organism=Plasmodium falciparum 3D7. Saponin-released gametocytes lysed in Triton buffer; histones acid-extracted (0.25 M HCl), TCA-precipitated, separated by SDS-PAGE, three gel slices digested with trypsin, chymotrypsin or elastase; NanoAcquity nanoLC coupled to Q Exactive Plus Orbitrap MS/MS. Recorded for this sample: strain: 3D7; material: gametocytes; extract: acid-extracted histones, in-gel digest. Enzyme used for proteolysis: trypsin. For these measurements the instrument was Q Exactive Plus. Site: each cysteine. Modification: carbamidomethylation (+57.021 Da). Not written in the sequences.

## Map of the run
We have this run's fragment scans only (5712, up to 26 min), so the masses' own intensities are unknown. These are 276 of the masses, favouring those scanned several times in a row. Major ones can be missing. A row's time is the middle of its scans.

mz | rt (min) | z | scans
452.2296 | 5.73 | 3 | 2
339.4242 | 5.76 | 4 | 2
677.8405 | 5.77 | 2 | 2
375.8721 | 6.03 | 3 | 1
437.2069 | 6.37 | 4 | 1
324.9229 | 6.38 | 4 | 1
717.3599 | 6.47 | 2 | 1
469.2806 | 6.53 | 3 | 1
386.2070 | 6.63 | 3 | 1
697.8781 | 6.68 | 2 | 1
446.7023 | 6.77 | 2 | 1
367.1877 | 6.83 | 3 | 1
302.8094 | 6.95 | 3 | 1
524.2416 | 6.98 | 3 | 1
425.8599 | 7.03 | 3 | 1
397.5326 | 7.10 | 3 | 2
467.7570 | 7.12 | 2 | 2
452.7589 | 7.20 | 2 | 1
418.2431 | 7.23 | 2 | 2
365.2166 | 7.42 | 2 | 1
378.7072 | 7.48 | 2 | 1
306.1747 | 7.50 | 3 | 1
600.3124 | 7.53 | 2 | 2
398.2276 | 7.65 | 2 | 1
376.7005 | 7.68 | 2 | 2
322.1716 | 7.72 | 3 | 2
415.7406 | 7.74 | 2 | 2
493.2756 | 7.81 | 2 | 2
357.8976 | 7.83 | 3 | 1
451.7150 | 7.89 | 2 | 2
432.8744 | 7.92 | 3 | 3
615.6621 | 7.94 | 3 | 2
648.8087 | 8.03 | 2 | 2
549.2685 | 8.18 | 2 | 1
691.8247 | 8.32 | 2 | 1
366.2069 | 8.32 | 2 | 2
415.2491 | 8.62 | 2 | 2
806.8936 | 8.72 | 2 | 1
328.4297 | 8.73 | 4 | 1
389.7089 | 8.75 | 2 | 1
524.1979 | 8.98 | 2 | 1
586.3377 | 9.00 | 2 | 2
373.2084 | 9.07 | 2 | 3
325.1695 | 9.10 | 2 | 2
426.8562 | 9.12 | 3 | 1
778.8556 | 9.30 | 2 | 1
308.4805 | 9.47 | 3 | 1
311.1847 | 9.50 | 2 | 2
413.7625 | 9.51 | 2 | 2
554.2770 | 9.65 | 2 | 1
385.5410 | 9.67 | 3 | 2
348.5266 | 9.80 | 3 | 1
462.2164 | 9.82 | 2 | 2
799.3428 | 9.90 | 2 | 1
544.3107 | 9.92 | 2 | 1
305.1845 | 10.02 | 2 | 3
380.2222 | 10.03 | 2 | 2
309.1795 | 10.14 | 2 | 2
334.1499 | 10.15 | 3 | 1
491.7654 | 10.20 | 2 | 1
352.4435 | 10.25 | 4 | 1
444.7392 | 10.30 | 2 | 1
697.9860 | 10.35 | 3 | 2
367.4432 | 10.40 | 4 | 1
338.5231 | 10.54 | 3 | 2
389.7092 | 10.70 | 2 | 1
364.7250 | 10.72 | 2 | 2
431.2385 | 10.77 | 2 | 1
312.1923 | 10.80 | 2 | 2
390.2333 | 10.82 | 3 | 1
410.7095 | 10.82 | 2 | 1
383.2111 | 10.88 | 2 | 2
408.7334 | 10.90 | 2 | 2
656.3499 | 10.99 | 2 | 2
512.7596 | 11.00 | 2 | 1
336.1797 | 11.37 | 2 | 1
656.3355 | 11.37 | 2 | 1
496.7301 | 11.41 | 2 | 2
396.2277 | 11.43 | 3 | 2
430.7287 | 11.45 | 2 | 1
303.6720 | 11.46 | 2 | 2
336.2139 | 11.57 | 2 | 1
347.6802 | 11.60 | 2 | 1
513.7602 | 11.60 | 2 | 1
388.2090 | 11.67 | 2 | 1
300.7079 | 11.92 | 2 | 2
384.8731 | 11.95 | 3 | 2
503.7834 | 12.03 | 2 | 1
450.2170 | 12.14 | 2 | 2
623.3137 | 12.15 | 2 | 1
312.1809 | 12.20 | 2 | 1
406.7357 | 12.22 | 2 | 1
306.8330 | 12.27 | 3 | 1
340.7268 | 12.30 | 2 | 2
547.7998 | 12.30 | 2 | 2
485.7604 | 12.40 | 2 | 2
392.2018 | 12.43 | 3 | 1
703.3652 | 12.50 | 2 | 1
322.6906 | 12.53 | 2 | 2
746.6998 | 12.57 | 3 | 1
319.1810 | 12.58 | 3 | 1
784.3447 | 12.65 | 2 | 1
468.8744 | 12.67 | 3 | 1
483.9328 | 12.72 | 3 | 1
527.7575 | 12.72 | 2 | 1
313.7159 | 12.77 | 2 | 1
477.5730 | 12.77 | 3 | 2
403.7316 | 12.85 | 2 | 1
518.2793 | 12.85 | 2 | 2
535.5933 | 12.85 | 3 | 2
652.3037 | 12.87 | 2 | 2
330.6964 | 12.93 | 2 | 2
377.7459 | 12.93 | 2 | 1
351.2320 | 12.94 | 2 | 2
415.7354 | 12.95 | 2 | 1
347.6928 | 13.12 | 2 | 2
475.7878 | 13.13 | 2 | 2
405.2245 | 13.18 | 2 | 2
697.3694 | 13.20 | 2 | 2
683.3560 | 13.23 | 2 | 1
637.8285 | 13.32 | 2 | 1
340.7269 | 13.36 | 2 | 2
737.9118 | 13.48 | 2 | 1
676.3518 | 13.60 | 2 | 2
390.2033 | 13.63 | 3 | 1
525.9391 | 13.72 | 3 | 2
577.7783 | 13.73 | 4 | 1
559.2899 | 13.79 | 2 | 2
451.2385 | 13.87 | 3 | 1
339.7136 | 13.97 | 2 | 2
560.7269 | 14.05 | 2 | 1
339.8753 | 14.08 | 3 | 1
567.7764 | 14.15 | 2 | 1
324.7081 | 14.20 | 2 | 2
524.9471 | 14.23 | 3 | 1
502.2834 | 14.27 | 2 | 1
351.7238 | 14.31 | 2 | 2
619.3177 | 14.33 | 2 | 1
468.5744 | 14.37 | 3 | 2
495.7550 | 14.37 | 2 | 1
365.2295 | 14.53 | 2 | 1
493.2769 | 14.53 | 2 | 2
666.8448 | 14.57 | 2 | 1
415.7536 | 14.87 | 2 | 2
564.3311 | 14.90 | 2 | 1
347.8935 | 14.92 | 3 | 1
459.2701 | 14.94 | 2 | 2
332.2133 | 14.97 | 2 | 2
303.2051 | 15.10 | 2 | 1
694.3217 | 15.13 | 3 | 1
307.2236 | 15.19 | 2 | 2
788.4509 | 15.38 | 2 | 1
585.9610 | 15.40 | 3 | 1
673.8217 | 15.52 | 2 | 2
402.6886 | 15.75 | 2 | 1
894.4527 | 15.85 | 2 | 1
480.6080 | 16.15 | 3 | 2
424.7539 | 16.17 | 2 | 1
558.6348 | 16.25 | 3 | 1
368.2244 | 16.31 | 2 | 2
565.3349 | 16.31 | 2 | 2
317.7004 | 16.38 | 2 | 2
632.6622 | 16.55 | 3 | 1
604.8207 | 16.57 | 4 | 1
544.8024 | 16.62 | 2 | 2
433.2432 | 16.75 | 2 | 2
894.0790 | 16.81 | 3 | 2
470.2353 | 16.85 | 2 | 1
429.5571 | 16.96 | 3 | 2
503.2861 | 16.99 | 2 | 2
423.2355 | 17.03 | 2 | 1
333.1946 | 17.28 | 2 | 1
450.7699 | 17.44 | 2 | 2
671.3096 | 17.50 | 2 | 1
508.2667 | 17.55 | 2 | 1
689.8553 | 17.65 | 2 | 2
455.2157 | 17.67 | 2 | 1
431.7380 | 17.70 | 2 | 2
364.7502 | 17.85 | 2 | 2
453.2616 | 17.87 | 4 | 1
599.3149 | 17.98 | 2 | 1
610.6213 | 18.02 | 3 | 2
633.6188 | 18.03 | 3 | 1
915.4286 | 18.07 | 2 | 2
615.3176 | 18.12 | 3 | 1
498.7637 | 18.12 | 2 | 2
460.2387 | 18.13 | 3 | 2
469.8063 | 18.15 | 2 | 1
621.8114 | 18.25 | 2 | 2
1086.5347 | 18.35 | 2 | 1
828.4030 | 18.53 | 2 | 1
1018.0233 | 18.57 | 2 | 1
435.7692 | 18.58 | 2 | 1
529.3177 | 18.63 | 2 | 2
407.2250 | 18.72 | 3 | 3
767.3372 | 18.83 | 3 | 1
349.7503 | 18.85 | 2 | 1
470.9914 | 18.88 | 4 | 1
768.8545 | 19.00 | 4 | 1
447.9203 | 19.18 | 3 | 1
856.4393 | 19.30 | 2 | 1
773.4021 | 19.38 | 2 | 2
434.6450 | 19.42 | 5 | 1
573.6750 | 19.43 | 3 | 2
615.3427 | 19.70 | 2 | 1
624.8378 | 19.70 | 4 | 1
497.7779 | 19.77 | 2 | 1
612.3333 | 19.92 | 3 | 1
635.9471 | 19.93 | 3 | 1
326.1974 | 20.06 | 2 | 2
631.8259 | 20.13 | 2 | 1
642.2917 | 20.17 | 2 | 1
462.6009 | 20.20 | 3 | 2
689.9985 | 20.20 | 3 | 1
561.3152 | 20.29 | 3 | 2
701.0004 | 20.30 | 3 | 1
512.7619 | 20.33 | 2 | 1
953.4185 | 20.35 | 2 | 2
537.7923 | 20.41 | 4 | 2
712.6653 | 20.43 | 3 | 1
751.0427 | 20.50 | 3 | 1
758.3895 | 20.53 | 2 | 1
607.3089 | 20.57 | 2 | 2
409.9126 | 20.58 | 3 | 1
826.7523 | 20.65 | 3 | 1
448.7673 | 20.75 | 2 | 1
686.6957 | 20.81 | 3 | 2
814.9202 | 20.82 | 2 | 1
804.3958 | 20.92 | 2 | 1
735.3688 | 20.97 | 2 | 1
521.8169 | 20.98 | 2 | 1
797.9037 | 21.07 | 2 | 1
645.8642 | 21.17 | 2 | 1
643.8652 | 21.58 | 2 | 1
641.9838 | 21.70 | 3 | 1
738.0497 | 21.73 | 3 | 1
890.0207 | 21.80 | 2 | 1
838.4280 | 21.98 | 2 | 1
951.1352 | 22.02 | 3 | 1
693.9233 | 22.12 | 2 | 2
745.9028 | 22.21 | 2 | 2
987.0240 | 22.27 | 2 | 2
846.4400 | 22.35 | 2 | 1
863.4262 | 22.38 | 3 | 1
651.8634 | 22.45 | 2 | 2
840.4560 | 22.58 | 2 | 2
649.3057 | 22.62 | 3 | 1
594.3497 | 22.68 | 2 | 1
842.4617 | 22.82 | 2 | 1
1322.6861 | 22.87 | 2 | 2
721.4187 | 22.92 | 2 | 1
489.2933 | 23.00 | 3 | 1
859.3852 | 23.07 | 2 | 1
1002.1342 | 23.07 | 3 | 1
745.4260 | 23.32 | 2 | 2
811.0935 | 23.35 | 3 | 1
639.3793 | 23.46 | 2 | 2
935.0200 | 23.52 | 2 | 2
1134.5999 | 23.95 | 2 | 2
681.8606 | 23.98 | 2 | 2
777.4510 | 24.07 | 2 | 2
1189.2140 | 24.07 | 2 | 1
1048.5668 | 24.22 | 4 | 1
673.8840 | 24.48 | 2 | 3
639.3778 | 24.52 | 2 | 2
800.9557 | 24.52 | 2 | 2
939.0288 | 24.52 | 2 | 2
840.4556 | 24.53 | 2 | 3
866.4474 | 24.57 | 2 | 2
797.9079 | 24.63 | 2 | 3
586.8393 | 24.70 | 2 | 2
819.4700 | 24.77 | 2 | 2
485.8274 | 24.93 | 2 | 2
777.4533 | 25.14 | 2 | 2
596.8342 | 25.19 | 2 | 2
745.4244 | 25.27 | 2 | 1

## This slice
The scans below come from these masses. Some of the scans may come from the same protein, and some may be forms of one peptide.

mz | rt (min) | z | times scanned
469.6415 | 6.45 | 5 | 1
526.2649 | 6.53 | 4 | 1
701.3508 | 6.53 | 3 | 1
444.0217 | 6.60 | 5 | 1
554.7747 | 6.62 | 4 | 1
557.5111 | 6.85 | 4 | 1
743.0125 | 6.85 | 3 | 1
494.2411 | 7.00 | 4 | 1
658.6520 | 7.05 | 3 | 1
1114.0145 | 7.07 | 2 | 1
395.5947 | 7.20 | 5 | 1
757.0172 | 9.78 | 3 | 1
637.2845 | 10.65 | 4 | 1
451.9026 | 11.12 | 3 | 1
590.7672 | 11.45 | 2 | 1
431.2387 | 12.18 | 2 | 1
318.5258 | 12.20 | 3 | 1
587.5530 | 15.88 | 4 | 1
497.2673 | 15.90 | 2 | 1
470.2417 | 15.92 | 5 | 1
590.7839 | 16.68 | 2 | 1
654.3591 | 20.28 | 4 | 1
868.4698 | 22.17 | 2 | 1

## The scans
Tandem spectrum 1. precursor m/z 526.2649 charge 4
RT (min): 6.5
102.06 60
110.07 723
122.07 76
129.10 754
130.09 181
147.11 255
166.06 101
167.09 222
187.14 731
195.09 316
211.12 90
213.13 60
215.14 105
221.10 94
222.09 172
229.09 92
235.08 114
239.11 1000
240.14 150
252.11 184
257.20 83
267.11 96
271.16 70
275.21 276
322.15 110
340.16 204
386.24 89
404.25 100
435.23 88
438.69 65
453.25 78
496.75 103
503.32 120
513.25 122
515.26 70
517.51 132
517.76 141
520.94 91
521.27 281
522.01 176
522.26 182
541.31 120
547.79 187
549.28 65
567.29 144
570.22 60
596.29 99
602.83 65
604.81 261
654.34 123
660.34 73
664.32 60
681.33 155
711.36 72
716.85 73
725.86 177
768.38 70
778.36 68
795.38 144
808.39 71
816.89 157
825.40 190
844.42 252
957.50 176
Candidate: THTINNNVNHLSSEHEKK
ID confidence: firm, 99%
Peaks accounted for:
147.11  y1
275.21  y2
404.25  y3
541.31  y4
271.16  y4++
844.42  y7
957.50  y8
547.79  y9++
604.81  y10++
654.34  y11++
711.36  y12++
768.38  y13++
825.40  y14++
239.11  b2
340.16  b3
453.25  b4
567.29  b5
681.33  b6
795.38  b7
716.85  b13++
129.10  y1-H2O
130.09  y1-NH3
257.20  y2-H2O
386.24  y3-H2O
596.29  y10-NH3++
816.89  y14-NH3++
221.10  b2-H2O
322.15  b3-H2O
435.23  b4-H2O
549.28  b5-H2O
211.12  a2
522.01  precursor-NH3++++
187.14  internal-TI-CO
215.14  internal-TI
229.09  internal-NN
252.11  internal-NH
267.11  internal-EH
102.06  imm(E)
110.07  imm(H)
522.26  precursor-NH3++++ 13C

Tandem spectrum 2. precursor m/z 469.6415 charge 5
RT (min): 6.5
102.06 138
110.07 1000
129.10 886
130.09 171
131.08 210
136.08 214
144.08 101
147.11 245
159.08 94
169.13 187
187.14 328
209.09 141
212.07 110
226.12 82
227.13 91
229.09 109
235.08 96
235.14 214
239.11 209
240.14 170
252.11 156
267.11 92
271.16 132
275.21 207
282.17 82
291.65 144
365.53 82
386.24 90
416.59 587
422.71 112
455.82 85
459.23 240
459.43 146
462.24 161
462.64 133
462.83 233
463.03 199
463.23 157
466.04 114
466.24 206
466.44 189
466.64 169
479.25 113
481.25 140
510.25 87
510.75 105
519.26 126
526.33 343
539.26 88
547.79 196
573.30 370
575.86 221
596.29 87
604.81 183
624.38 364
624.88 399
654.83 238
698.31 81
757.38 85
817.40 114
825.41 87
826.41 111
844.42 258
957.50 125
Relative to scan 1, the neutral mass is about 242.14 Da heavier. The peaks in common include that scan's y1, y2, y4++, y7, y8, y9++, y10++ and y14++. Shifted by that mass: that scan's b2 to 481.25 (b4 here).
Candidate: NKTHTINNNVNHLSSEHEKK
ID confidence: firm, 99%
Peaks accounted for:
147.11  y1
275.21  y2
271.16  y4++
757.38  y6
844.42  y7
422.71  y7++
957.50  y8
479.25  y8++
547.79  y9++
365.53  y9+++
604.81  y10++
825.41  y14++
481.25  b4
291.65  b5++
462.24  b8++
519.26  b9++
463.23  b12+++
129.10  y1-H2O
130.09  y1-NH3
386.24  y3-H2O
826.41  y7-H2O
596.29  y10-NH3++
226.12  b2-NH3
510.25  b9-H2O++
510.75  b9-NH3++
466.04  precursor-H2O^5
466.24  precursor-NH3^5
102.06  imm(E)
110.07  imm(H)
466.44  precursor-NH3^5 13C
466.64  precursor-NH3^5 13C2

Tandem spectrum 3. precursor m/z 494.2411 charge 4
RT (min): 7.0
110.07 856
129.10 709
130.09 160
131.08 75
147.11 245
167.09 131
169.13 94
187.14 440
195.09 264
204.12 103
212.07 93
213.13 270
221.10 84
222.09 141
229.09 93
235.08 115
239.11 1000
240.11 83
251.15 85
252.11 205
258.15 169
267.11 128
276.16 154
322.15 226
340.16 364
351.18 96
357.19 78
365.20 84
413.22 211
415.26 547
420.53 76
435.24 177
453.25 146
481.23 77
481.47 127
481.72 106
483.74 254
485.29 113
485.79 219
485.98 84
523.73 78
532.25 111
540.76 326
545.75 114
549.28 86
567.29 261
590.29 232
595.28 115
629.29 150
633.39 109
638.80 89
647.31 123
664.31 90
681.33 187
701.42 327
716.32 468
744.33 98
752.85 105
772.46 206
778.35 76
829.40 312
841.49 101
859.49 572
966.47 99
Against scan 1, this peptide measures about 128.10 Da lighter. Shared peaks include scan 1's b2, b3, b4, b5, b6 and y1. Moved by the same mass, divided by the ion's charge: scan 1's y3 to 276.16 (y2 here), y4 to 413.22 (y3 here), y7 to 716.32 (y6 here), y9++ to 483.74 (y8++ here), y10++ to 540.76 (y9++ here).
Candidate: THTINNNVNHLSSEHEK
ID confidence: firm, 99%
Peaks accounted for:
147.11  y1
276.16  y2
413.22  y3
629.29  y5
716.32  y6
966.47  y8
483.74  y8++
540.76  y9++
590.29  y10++
647.31  y11++
239.11  b2
340.16  b3
453.25  b4
567.29  b5
681.33  b6
129.10  y1-H2O
130.09  y1-NH3
258.15  y2-H2O
532.25  y9-NH3++
638.80  y11-NH3++
752.85  y13-NH3++
221.10  b2-H2O
322.15  b3-H2O
435.24  b4-H2O
549.28  b5-H2O
664.31  b6-NH3
778.35  b7-NH3
229.09  internal-NN
251.15  internal-HL
252.11  internal-NH
267.11  internal-EH
351.18  internal-VNH
365.20  internal-NHL
110.07  imm(H)

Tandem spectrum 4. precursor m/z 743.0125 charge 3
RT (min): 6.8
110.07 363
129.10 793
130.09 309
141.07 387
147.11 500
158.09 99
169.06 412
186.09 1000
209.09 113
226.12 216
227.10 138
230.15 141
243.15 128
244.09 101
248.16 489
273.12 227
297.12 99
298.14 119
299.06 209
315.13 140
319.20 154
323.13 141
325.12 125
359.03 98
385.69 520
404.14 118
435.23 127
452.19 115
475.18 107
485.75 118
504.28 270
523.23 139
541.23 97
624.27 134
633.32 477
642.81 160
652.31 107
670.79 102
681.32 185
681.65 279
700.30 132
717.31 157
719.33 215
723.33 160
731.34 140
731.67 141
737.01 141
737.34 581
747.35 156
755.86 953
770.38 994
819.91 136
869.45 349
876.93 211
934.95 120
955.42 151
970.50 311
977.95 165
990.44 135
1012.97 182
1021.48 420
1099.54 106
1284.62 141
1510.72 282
Candidate: ANSSDNKPEANETVHENAATK
ID confidence: firm, 99%
Peaks accounted for:
147.11  y1
248.16  y2
319.20  y3
504.28  y5
633.32  y6
770.38  y7
385.69  y7++
869.45  y8
435.23  y8++
970.50  y9
485.75  y9++
1099.54  y10
1284.62  y12
642.81  y12++
1510.72  y14
755.86  y14++
819.91  y15++
876.93  y16++
977.95  y18++
652.31  y18+++
1021.48  y19++
681.32  y19+++
719.33  y20+++
186.09  b2
273.12  b3
475.18  b5
717.31  b7
990.44  b19++
129.10  y1-H2O
130.09  y1-NH3
230.15  y2-H2O
747.35  y14-NH3++
1012.97  y19-NH3++
169.06  b2-NH3
700.30  b7-NH3
670.79  b13-H2O++
158.09  a2
737.01  precursor-H2O+++
737.34  precursor-NH3+++
209.09  internal-PE-H2O
227.10  internal-PE
243.15  internal-NK
244.09  internal-NE
297.12  internal-EAN-H2O
298.14  internal-PEA
315.13  internal-EAN
404.14  internal-NSSD
452.19  internal-HENA
541.23  internal-PEANE
110.07  imm(H)
681.65  y19+++ 13C

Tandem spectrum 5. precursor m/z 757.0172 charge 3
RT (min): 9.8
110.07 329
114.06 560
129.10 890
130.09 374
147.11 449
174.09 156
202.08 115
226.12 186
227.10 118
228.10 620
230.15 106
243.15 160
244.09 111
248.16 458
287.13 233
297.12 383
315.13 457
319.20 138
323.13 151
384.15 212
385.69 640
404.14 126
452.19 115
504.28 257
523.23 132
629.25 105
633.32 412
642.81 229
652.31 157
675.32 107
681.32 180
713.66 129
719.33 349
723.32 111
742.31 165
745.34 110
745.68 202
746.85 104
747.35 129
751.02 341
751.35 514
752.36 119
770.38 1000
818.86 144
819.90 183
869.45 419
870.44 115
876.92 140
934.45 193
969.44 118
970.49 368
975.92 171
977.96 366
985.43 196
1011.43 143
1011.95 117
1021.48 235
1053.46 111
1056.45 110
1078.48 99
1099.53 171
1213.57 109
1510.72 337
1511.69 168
Relative to scan 4, the neutral mass is about 42.01 Da heavier. The peaks in common include that scan's y14, y15++, y16++, y18++, y18+++, y19++, y19+++ and y20+++. Shifted by that mass, divided by the ion's charge: that scan's b2 to 228.10, b3 to 315.13, b19++ to 1011.43.
Candidate: (ac)-ANSSDNKPEANETVHENAATK
ID confidence: firm, 99%
Peaks accounted for:
147.11  y1
248.16  y2
319.20  y3
504.28  y5
633.32  y6
770.38  y7
385.69  y7++
869.45  y8
970.49  y9
1099.53  y10
1213.57  y11
642.81  y12++
1510.72  y14
819.90  y15++
876.92  y16++
934.45  y17++
977.96  y18++
652.31  y18+++
1021.48  y19++
681.32  y19+++
1078.48  y20++
719.33  y20+++
114.06  b1
228.10  b2
315.13  b3
985.43  b9
1056.45  b10
818.86  b15++
975.92  b18++
1011.43  b19++
129.10  y1-H2O
130.09  y1-NH3
230.15  y2-H2O
752.36  y7-H2O
746.85  y14-H2O++
747.35  y14-NH3++
969.44  y18-NH3++
297.12  b3-H2O
384.15  b4-H2O
742.31  b7-NH3
1053.46  b20-NH3++
287.13  a3
751.02  precursor-H2O+++
751.35  precursor-NH3+++
174.09  internal-NS-CO
202.08  internal-NS
227.10  internal-PE
243.15  internal-NK
244.09  internal-NE
404.14  internal-NSSD
452.19  internal-HENA
110.07  imm(H)

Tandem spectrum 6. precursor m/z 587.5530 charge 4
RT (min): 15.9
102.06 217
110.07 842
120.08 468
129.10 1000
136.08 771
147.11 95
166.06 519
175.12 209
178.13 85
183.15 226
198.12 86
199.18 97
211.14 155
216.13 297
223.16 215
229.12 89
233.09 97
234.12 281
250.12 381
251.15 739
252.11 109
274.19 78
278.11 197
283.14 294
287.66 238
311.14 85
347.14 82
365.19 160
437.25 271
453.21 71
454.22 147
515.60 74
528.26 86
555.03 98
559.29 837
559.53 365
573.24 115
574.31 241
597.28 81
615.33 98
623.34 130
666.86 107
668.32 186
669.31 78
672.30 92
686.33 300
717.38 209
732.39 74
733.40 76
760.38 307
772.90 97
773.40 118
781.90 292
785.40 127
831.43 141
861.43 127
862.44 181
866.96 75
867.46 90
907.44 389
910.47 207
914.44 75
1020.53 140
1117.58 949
Candidate: IHNYSAVETSKPLFGEHYVR
ID confidence: firm, 99%
Peaks accounted for:
175.12  y1
274.19  y2
437.25  y3
574.31  y4
287.66  y4++
760.38  y6
907.44  y7
454.22  y7++
1020.53  y8
1117.58  y9
559.29  y9++
623.34  y10++
666.86  y11++
717.38  y12++
781.90  y13++
831.43  y14++
866.96  y15++
910.47  y16++
251.15  b2
365.19  b3
528.26  b4
686.33  b6
785.40  b7
914.44  b8
772.90  y13-H2O++
597.28  b5-H2O
668.32  b6-H2O
223.16  a2
183.15  internal-PL-CO
198.12  internal-SK-H2O
211.14  internal-PL
216.13  internal-SK
229.12  internal-VE
250.12  internal-NY-CO
252.11  internal-HN
278.11  internal-NY
102.06  imm(E)
110.07  imm(H)
120.08  imm(F)
136.08  imm(Y)
773.40  y13-H2O++ 13C
867.46  y15++ 13C

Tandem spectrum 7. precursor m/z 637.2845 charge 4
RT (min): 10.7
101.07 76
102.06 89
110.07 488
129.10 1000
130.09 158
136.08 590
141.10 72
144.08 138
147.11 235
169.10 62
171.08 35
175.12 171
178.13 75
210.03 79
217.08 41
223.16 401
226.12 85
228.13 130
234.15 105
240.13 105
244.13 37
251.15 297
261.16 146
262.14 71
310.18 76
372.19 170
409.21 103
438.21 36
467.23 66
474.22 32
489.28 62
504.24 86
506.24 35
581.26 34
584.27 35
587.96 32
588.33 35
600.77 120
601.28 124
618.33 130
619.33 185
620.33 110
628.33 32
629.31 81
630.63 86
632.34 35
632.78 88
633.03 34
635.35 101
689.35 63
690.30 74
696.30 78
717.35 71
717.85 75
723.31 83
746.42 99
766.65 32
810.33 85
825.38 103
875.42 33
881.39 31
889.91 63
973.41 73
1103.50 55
Candidate: HITDNDNYKYDYEDQKNENK
ID confidence: firm, 99%
Peaks accounted for:
147.11  y1
261.16  y2
504.24  y4
632.34  y5
875.42  y7
438.21  y7++
584.27  y9++
723.31  y11++
251.15  b2
467.23  b4
581.26  b5
696.30  b6
810.33  b7
973.41  b8
632.78  b10++
690.30  b11++
129.10  y1-H2O
130.09  y1-NH3
244.13  y2-NH3
372.19  y3-H2O
223.16  a2
633.03  precursor-NH3++++
217.08  internal-TD
101.07  imm(Q)
102.06  imm(E)
110.07  imm(H)
136.08  imm(Y)

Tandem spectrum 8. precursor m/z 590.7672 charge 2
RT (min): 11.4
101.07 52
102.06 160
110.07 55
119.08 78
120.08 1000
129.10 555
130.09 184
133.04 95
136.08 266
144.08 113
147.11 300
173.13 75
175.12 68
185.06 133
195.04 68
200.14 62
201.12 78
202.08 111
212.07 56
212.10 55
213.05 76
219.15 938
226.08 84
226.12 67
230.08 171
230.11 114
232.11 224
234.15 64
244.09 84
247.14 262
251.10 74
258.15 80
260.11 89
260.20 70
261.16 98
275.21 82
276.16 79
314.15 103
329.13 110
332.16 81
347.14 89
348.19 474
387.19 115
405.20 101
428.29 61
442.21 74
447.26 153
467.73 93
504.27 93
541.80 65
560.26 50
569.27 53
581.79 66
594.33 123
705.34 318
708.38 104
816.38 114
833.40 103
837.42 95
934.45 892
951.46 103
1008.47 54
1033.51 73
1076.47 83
Candidate: DNNENFVSNK
ID confidence: firm, 99%
Peaks accounted for:
147.11  y1
261.16  y2
348.19  y3
447.26  y4
594.33  y5
837.42  y7
951.46  y8
230.08  b2
129.10  y1-H2O
130.09  y1-NH3
212.07  b2-H2O
213.05  b2-NH3
202.08  a2
102.06  imm(E)
120.08  imm(F)

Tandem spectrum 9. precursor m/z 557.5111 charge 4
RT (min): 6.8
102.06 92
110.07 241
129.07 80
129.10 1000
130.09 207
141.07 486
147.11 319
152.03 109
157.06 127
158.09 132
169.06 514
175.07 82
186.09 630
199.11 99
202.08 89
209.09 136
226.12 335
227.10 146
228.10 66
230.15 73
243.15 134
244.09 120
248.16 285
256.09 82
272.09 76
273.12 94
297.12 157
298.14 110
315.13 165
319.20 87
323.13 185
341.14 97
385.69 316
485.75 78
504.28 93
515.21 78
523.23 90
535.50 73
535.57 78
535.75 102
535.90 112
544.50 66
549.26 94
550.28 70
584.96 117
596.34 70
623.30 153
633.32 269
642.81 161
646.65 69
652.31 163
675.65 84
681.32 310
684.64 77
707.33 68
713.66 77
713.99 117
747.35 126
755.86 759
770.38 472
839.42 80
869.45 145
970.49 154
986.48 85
Same neutral mass as scan 4, in a different charge state and at about the same time. Recurring here: scan 4's y7++, y8, y9, y9++, y12++, y14++, y18+++ and y19+++.
Candidate: ANSSDNKPEANETVHENAATK
ID confidence: firm, 99%
Peaks accounted for:
147.11  y1
248.16  y2
319.20  y3
504.28  y5
633.32  y6
770.38  y7
385.69  y7++
869.45  y8
970.49  y9
485.75  y9++
550.28  y10++
642.81  y12++
707.33  y13++
755.86  y14++
584.96  y16+++
623.30  y17+++
652.31  y18+++
681.32  y19+++
186.09  b2
273.12  b3
129.10  y1-H2O
130.09  y1-NH3
230.15  y2-H2O
747.35  y14-NH3++
169.06  b2-NH3
256.09  b3-NH3
158.09  a2
157.06  internal-SS-H2O
175.07  internal-SS
199.11  internal-PE-CO
202.08  internal-NS
209.09  internal-PE-H2O
227.10  internal-PE
243.15  internal-NK
244.09  internal-NE
297.12  internal-EAN-H2O
298.14  internal-PEA
315.13  internal-EAN
102.06  imm(E)
110.07  imm(H)

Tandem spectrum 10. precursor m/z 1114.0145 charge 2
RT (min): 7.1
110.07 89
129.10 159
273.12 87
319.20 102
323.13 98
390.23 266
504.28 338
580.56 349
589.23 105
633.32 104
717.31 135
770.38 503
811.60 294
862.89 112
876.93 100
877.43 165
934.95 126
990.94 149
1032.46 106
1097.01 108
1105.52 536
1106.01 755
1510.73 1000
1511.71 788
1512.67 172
Same neutral mass as scan 9, at another charge and at about the same time. The peaks in common include scan 9's b3, y3, y5, y6 and y7.
Candidate: ANSSDNKPEANETVHENAATK
ID confidence: good, 90%
Peaks accounted for:
319.20  y3
390.23  y4
504.28  y5
633.32  y6
770.38  y7
1510.73  y14
876.93  y16++
273.12  b3
589.23  b6
717.31  b7
129.10  y1-H2O
1032.46  b20-NH3++
1105.52  precursor-NH3++
110.07  imm(H)
877.43  y16++ 13C

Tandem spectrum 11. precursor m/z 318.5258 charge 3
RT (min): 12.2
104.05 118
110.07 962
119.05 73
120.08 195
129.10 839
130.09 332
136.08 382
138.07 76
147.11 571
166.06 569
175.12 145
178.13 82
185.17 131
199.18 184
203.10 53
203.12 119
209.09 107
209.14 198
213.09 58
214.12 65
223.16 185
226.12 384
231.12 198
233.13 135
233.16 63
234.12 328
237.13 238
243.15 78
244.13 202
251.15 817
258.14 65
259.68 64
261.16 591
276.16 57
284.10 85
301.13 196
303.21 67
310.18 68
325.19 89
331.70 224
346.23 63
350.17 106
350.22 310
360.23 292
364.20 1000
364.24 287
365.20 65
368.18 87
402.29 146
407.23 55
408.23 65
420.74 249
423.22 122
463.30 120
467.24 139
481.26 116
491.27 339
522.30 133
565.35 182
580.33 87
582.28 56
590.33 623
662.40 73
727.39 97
Candidate: LIHVMVNK
ID confidence: firm, 99%
Peaks accounted for:
147.11  y1
261.16  y2
360.23  y3
491.27  y4
590.33  y5
727.39  y6
364.20  y6++
420.74  y7++
364.24  b3
463.30  b4
129.10  y1-H2O
130.09  y1-NH3
243.15  y2-H2O
244.13  y2-NH3
346.23  b3-H2O
199.18  a2
203.12  internal-VM-CO
209.14  internal-HV-CO
214.12  internal-VN
223.16  internal-IH-CO
231.12  internal-VM
237.13  internal-HV
251.15  internal-IH
350.22  internal-IHV
368.18  internal-HVM
467.24  internal-HVMV
481.26  internal-IHVM
104.05  imm(M)
110.07  imm(H)

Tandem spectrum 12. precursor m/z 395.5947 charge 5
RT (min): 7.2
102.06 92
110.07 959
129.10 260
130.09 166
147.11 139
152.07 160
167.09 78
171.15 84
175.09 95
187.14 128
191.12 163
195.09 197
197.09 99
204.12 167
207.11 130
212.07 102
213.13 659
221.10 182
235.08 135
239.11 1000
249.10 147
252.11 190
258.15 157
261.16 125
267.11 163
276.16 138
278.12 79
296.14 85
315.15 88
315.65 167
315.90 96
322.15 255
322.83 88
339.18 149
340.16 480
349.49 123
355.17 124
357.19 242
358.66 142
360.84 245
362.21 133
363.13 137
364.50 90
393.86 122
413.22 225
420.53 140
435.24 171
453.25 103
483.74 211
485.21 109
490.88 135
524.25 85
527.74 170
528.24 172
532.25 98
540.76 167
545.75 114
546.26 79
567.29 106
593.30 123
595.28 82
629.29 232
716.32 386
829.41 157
Same neutral mass as scan 3, at another charge and at about the same time. Recurring here: scan 3's b5, y1, y2, y3, y5, y6, y8++ and y9++.
Candidate: THTINNNVNHLSSEHEK
ID confidence: firm, 99%
Peaks accounted for:
147.11  y1
276.16  y2
413.22  y3
207.11  y3++
629.29  y5
315.15  y5++
716.32  y6
358.66  y6++
829.41  y7
483.74  y8++
322.83  y8+++
540.76  y9++
360.84  y9+++
393.86  y10+++
239.11  b2
340.16  b3
567.29  b5
129.10  y1-H2O
130.09  y1-NH3
258.15  y2-H2O
524.25  y4-H2O
532.25  y9-NH3++
221.10  b2-H2O
322.15  b3-H2O
435.24  b4-H2O
249.10  internal-EH-H2O
252.11  internal-NH
267.11  internal-EH
102.06  imm(E)
110.07  imm(H)

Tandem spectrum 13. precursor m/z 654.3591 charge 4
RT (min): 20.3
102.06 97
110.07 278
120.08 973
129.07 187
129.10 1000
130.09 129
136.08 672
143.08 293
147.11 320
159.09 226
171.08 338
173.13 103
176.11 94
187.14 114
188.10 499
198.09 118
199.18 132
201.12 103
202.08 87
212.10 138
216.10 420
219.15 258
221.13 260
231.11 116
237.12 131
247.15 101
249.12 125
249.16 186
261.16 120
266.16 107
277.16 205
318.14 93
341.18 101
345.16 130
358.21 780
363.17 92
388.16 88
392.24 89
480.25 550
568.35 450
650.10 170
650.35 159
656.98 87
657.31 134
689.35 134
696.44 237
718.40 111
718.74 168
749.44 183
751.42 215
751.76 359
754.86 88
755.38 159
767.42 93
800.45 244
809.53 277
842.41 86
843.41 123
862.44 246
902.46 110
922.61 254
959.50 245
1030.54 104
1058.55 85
Candidate: NTFVENFHKPYDSIIIKPIPNK
ID confidence: firm, 99%
Peaks accounted for:
147.11  y1
261.16  y2
358.21  y3
568.35  y5
696.44  y6
809.53  y7
922.61  y8
749.44  y13++
718.40  y18+++
751.42  y19+++
800.45  y20+++
216.10  b2
363.17  b3
129.10  y1-H2O
130.09  y1-NH3
341.18  y3-NH3
198.09  b2-H2O
345.16  b3-H2O
188.10  a2
650.10  precursor-NH3++++
173.13  internal-SI-CO
201.12  internal-SI
212.10  internal-PN
219.15  internal-FV-CO
221.13  internal-TF-CO
231.11  internal-TF-H2O
247.15  internal-FV
249.12  internal-TF
266.16  internal-HK
102.06  imm(E)
110.07  imm(H)
120.08  imm(F)
136.08  imm(Y)
650.35  precursor-NH3++++ 13C
718.74  y18+++ 13C
751.76  y19+++ 13C

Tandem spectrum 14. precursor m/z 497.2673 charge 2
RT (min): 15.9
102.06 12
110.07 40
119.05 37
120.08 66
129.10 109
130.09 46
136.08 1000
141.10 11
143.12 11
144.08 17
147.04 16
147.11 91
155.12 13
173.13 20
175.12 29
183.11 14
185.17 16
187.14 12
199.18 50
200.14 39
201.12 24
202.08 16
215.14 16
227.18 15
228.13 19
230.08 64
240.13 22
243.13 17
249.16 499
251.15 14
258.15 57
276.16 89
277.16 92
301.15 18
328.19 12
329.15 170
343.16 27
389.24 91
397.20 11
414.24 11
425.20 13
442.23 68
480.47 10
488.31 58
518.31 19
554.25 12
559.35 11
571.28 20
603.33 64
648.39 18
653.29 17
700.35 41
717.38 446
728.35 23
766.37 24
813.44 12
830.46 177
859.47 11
Candidate: YLNDVIEK
ID confidence: firm, 99%
Peaks accounted for:
147.11  y1
276.16  y2
389.24  y3
488.31  y4
603.33  y5
717.38  y6
830.46  y7
277.16  b2
129.10  y1-H2O
130.09  y1-NH3
258.15  y2-H2O
700.35  y6-NH3
813.44  y7-NH3
249.16  a2
200.14  internal-LN-CO
202.08  internal-ND-CO
215.14  internal-IE-CO
228.13  internal-LN
230.08  internal-ND
243.13  internal-IE
328.19  internal-DVI
329.15  internal-NDV
343.16  internal-LND
442.23  internal-LNDV
102.06  imm(E)
136.08  imm(Y)

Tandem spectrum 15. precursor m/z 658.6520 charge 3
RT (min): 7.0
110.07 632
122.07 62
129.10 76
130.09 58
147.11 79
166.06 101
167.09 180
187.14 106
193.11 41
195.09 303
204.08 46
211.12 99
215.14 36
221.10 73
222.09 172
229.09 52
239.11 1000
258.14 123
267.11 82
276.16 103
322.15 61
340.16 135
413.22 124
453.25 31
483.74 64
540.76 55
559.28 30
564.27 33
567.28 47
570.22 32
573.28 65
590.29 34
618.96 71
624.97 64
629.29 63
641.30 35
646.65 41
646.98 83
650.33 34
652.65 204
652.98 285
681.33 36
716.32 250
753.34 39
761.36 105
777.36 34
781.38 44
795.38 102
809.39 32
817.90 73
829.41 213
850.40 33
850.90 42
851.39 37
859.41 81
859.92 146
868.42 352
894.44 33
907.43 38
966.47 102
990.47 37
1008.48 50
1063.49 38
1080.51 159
The same neutral mass as scan 3, at another charge and at about the same time. Shared peaks include scan 3's y2, y3, y5, y6, y8, y8++, y9++ and y10++.
Candidate: THTINNNVNHLSSEHEK
ID confidence: firm, 99%
Peaks accounted for:
147.11  y1
276.16  y2
413.22  y3
629.29  y5
716.32  y6
829.41  y7
966.47  y8
483.74  y8++
1080.51  y9
540.76  y9++
590.29  y10++
761.36  y13++
817.90  y14++
868.42  y15++
624.97  y16+++
239.11  b2
340.16  b3
453.25  b4
681.33  b6
795.38  b7
894.44  b8
1008.48  b9
573.28  b10++
781.38  b14++
129.10  y1-H2O
130.09  y1-NH3
258.14  y2-H2O
1063.49  y9-NH3
809.39  y14-NH3++
859.41  y15-H2O++
859.92  y15-NH3++
221.10  b2-H2O
322.15  b3-H2O
777.36  b7-H2O
990.47  b9-H2O
564.27  b10-H2O++
211.12  a2
652.65  precursor-H2O+++
652.98  precursor-NH3+++
187.14  internal-TI-CO
215.14  internal-TI
229.09  internal-NN
267.11  internal-EH
110.07  imm(H)

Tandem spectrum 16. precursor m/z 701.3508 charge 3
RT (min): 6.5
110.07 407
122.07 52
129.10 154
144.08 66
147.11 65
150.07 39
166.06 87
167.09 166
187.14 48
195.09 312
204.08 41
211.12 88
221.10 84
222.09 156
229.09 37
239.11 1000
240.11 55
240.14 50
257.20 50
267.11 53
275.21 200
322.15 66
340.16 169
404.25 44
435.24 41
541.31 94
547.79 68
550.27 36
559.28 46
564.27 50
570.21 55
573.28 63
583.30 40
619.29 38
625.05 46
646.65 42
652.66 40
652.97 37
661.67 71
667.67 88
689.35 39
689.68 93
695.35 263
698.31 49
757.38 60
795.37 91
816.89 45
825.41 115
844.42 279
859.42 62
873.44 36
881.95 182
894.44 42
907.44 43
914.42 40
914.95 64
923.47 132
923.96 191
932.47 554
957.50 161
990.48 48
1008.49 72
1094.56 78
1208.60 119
The same neutral mass as scan 1, at another charge and at about the same time. Shared peaks include that scan's y1, y2, y3, y4, y7, y8, y9++ and y14++.
Candidate: THTINNNVNHLSSEHEKK
ID confidence: firm, 99%
Peaks accounted for:
147.11  y1
275.21  y2
404.25  y3
541.31  y4
757.38  y6
844.42  y7
957.50  y8
1094.56  y9
547.79  y9++
1208.60  y10
825.41  y14++
881.95  y15++
932.47  y16++
667.67  y17+++
239.11  b2
340.16  b3
795.37  b7
894.44  b8
1008.49  b9
573.28  b10++
914.42  b16++
129.10  y1-H2O
257.20  y2-H2O
816.89  y14-NH3++
873.44  y15-NH3++
923.47  y16-H2O++
923.96  y16-NH3++
221.10  b2-H2O
322.15  b3-H2O
435.24  b4-H2O
990.48  b9-H2O
564.27  b10-H2O++
211.12  a2
695.35  precursor-H2O+++
229.09  internal-NN
267.11  internal-EH
110.07  imm(H)

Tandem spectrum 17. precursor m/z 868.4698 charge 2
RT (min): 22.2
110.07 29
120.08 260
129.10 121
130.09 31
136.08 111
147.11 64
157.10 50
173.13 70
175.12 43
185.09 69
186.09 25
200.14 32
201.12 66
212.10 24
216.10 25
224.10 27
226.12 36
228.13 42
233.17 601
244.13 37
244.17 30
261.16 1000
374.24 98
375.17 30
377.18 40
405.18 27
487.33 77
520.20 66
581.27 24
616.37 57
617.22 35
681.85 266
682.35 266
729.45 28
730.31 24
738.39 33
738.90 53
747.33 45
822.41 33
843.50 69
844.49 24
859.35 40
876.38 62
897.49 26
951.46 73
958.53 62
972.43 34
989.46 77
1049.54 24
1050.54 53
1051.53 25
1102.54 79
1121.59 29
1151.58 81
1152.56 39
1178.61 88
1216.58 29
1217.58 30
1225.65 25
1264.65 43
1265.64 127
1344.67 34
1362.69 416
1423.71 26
Candidate: IFIPSGYDNLELINK
ID confidence: firm, 99%
Peaks accounted for:
147.11  y1
487.33  y4
616.37  y5
729.45  y6
843.50  y7
958.53  y8
1121.59  y9
1178.61  y10
1265.64  y11
681.85  y12++
738.39  y13++
261.16  b2
374.24  b3
1362.69  b12
129.10  y1-H2O
130.09  y1-NH3
244.13  y2-NH3
989.46  b9-H2O
1344.67  b12-H2O
233.17  a2
157.10  internal-PS-CO
185.09  internal-PS
200.14  internal-NL-CO
228.13  internal-NL
405.18  internal-PSGY
520.20  internal-PSGYD
120.08  imm(F)
136.08  imm(Y)
682.35  y12++ 13C
738.90  y13++ 13C

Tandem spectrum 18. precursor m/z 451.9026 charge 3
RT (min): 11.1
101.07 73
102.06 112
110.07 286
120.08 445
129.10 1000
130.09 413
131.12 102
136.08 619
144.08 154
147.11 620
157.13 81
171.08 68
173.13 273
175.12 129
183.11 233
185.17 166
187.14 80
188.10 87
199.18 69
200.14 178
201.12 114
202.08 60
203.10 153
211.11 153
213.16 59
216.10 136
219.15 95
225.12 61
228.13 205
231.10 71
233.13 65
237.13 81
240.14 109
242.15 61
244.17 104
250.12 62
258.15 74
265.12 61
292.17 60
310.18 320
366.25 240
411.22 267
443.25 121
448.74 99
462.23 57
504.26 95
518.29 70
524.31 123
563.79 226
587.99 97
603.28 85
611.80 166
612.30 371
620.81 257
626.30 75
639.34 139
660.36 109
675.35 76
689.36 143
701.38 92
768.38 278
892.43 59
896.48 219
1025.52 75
Candidate: LNTEKEDITYK
ID confidence: firm, 99%
Peaks accounted for:
147.11  y1
310.18  y2
411.22  y3
524.31  y4
639.34  y5
768.38  y6
896.48  y7
448.74  y7++
1025.52  y8
563.79  y9++
620.81  y10++
228.13  b2
129.10  y1-H2O
130.09  y1-NH3
292.17  y2-H2O
504.26  y8-H2O++
611.80  y10-H2O++
612.30  y10-NH3++
211.11  b2-NH3
200.14  a2
188.10  internal-NT-CO
203.10  internal-TE-CO
216.10  internal-NT
231.10  internal-TE
237.13  internal-TY-CO
240.14  internal-EK-H2O
258.15  internal-EK
265.12  internal-TY
102.06  imm(E)
136.08  imm(Y)

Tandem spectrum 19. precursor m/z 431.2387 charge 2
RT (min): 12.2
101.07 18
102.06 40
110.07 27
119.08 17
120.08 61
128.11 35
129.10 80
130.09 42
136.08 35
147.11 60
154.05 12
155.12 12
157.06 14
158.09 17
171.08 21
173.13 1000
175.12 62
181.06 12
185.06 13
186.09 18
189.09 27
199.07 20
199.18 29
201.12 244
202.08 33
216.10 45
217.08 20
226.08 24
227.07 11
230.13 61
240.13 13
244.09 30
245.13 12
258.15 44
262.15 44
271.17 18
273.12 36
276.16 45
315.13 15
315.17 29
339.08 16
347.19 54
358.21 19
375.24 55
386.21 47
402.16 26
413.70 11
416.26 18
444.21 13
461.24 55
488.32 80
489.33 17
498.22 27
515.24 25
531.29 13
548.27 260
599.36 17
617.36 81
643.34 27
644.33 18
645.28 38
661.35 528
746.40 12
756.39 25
Candidate: SLLSNAEK
ID confidence: firm, 99%
Peaks accounted for:
147.11  y1
276.16  y2
347.19  y3
461.24  y4
548.27  y5
661.35  y6
201.12  b2
129.10  y1-H2O
130.09  y1-NH3
258.15  y2-H2O
444.21  y4-NH3
643.34  y6-H2O
644.33  y6-NH3
173.13  a2
158.09  internal-NA-CO
186.09  internal-NA
202.08  internal-SN
273.12  internal-SNA
315.13  internal-NAE
315.17  internal-LSN
402.16  internal-SNAE
102.06  imm(E)

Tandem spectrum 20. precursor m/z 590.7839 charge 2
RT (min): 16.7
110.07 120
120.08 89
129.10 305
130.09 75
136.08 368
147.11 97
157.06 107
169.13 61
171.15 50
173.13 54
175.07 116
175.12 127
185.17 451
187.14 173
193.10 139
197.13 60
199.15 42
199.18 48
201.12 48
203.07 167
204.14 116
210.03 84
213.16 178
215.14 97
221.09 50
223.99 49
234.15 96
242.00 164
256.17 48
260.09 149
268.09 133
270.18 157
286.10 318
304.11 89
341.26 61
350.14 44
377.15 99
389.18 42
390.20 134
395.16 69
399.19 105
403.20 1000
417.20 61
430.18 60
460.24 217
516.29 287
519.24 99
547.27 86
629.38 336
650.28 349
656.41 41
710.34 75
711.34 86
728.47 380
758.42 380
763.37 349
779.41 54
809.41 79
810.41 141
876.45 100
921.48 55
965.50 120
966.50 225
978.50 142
Candidate: SDGYEILNNR
ID confidence: firm, 99%
Peaks accounted for:
175.12  y1
516.29  y4
629.38  y5
758.42  y6
921.48  y7
978.50  y8
547.27  y9++
203.07  b2
260.09  b3
175.07  a2
350.14  internal-GYE
136.08  imm(Y)
Likely co-fragmented peptide: DSTLIMEGEGK/2 at m/z 590.28, with y1 147.11, y2 204.14, b3 304.11, y4 390.20, b4 417.20, y5 519.24, y6 650.28, y7 763.37, y8 876.45

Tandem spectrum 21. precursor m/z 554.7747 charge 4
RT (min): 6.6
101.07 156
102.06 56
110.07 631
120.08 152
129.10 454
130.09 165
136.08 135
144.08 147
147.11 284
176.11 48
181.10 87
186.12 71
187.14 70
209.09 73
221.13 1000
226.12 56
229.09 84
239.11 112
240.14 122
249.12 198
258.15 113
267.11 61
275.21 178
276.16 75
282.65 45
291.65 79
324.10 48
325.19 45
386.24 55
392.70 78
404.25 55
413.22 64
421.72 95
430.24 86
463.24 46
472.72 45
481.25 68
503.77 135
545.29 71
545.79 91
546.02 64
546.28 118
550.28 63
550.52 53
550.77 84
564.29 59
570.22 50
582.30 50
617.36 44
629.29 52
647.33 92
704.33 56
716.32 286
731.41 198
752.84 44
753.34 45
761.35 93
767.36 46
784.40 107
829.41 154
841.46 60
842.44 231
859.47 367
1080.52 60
Relative to scan 2, the neutral mass is about 128.10 Da lighter. Shared peaks include scan 2's b4, b5++, b12+++ and y1. Moved by the same mass, divided by the ion's charge: scan 2's y6 to 629.29 (y5 here), y7 to 716.32 (y6 here), y8 to 829.41 (y7 here), y14++ to 761.35 (y13++ here).
Candidate: NKTHTINNNVNHLSSEHEK
ID confidence: firm, 99%
Peaks accounted for:
147.11  y1
276.16  y2
413.22  y3
629.29  y5
716.32  y6
829.41  y7
1080.52  y9
647.33  y11++
704.33  y12++
761.35  y13++
481.25  b4
582.30  b5
291.65  b5++
463.24  b12+++
129.10  y1-H2O
130.09  y1-NH3
258.15  y2-H2O
752.84  y13-NH3++
226.12  b2-NH3
564.29  b5-H2O
282.65  b5-H2O++
550.28  precursor-H2O++++
550.52  precursor-NH3++++
102.06  imm(E)
110.07  imm(H)
550.77  precursor-NH3++++ 13C
753.34  y13-NH3++ 13C

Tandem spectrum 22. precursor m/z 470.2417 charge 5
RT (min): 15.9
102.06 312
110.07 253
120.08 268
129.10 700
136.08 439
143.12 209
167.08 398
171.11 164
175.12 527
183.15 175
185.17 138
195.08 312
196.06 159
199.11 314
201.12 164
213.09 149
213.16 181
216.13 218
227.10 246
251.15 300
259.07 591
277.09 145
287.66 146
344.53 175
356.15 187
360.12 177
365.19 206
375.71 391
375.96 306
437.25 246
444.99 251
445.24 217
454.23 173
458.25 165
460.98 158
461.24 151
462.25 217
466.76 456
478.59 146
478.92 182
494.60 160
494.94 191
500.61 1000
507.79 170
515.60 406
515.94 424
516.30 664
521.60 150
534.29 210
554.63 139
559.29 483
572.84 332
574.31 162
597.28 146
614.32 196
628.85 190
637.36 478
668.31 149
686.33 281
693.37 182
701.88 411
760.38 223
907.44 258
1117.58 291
The same neutral mass as scan 6, at another charge and at about the same time. Recurring here: scan 6's y3, y4, y4++, y6, y7, y7++, y9 and y9++.
Candidate: IHNYSAVETSKPLFGEHYVR
ID confidence: firm, 99%
Peaks accounted for:
175.12  y1
437.25  y3
574.31  y4
287.66  y4++
760.38  y6
907.44  y7
454.23  y7++
1117.58  y9
559.29  y9++
478.59  y12+++
521.60  y13+++
554.63  y14+++
251.15  b2
365.19  b3
686.33  b6
597.28  b5-H2O
668.31  b6-H2O
102.06  imm(E)
110.07  imm(H)
120.08  imm(F)
136.08  imm(Y)
478.92  y12+++ 13C

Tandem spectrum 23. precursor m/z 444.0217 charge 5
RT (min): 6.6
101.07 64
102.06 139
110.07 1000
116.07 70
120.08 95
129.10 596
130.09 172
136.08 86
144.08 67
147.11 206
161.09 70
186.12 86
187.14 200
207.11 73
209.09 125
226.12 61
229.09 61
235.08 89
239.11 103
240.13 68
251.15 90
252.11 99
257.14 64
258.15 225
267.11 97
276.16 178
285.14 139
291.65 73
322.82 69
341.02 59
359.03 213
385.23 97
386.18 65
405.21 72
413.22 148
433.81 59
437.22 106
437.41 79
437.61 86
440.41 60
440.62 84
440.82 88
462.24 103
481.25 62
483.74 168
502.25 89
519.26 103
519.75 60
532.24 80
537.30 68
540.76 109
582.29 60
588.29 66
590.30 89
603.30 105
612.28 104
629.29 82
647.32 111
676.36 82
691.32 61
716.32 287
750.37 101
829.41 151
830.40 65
Same neutral mass as scan 21, in a different charge state and at about the same time. The peaks in common include scan 21's b5++, y1, y2, y3, y5, y6, y7 and y11++.
Candidate: NKTHTINNNVNHLSSEHEK
ID confidence: firm, 99%
Peaks accounted for:
147.11  y1
276.16  y2
413.22  y3
207.11  y3++
629.29  y5
716.32  y6
829.41  y7
483.74  y8++
322.82  y8+++
540.76  y9++
590.30  y10++
647.32  y11++
481.25  b4
161.09  b4+++
582.29  b5
291.65  b5++
405.21  b7++
462.24  b8++
519.26  b9++
129.10  y1-H2O
130.09  y1-NH3
258.15  y2-H2O
532.24  y9-NH3++
226.12  b2-NH3
440.41  precursor-H2O^5
440.62  precursor-NH3^5
229.09  internal-NN
239.11  internal-TH
251.15  internal-HL
252.11  internal-NH
267.11  internal-EH
102.06  imm(E)
110.07  imm(H)
440.82  precursor-NH3^5 13C

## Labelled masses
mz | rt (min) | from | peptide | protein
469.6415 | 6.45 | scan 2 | NKTHTINNNVNHLSSEHEKK | Uncharacterized protein (Q8IM52)
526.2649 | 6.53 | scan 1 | THTINNNVNHLSSEHEKK | Uncharacterized protein (Q8IM52)
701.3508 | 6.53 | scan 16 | THTINNNVNHLSSEHEKK | Uncharacterized protein (Q8IM52)
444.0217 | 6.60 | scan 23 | NKTHTINNNVNHLSSEHEK | Uncharacterized protein (Q8IM52)
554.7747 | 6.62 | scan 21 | NKTHTINNNVNHLSSEHEK | Uncharacterized protein (Q8IM52)
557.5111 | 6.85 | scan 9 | ANSSDNKPEANETVHENAATK | Uncharacterized protein (Q8IM52)
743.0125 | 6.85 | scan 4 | ANSSDNKPEANETVHENAATK | Uncharacterized protein (Q8IM52)
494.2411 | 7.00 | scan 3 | THTINNNVNHLSSEHEK | Uncharacterized protein (Q8IM52)
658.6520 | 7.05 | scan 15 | THTINNNVNHLSSEHEK | Uncharacterized protein (Q8IM52)
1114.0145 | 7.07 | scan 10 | ANSSDNKPEANETVHENAATK | Uncharacterized protein (Q8IM52)
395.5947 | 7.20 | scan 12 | THTINNNVNHLSSEHEK | Uncharacterized protein (Q8IM52)
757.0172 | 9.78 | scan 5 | (ac)-ANSSDNKPEANETVHENAATK | Uncharacterized protein (Q8IM52)
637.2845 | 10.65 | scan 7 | HITDNDNYKYDYEDQKNENK | Dynein intermediate light chain, putative (Q8I385)
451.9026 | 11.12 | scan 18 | LNTEKEDITYK | Dynein intermediate light chain, putative (Q8I385)
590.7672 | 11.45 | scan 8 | DNNENFVSNK | Dynein intermediate light chain, putative (Q8I385)
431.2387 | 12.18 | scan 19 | SLLSNAEK | Large ribosomal subunit protein uL22 (Q8IDI5)
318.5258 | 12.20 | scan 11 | LIHVMVNK | Large ribosomal subunit protein uL22 (Q8IDI5)
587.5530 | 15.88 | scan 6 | IHNYSAVETSKPLFGEHYVR | Hypoxanthine phosphoribosyltransferase (Q8IJS1)
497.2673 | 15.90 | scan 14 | YLNDVIEK | Large ribosomal subunit protein uL22 (Q8IDI5)
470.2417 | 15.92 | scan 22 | IHNYSAVETSKPLFGEHYVR | Hypoxanthine phosphoribosyltransferase (Q8IJS1)
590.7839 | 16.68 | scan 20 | SDGYEILNNR | Dynein intermediate light chain, putative (Q8I385)
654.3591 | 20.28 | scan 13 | NTFVENFHKPYDSIIIKPIPNK | Dynein intermediate light chain, putative (Q8I385)
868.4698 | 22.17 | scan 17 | IFIPSGYDNLELINK | Dynein intermediate light chain, putative (Q8I385)

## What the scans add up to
- Scans 1, 2, 3, 4, 5, 9, 10, 12, 15, 16, 21 and 23: 5 peptides of Uncharacterized protein (PF3D7_1404200, Q8IM52). These scans cover residues 2-22 and 41-60 of its 111 residues.
- Scans 7, 8, 13, 17, 18 and 20: 6 peptides of Dynein intermediate light chain, putative (PF3D7_0906400, Q8I385). These scans cover residues 206-226, 307-326, 618-627, 693-707 and 711-732 of its 837 residues.
- Scans 11, 14 and 19: 3 peptides of Large ribosomal subunit protein uL22 (PF3D7_1351400, Q8IDI5). These scans cover residues 47-54, 114-121 and 160-167 of its 203 residues.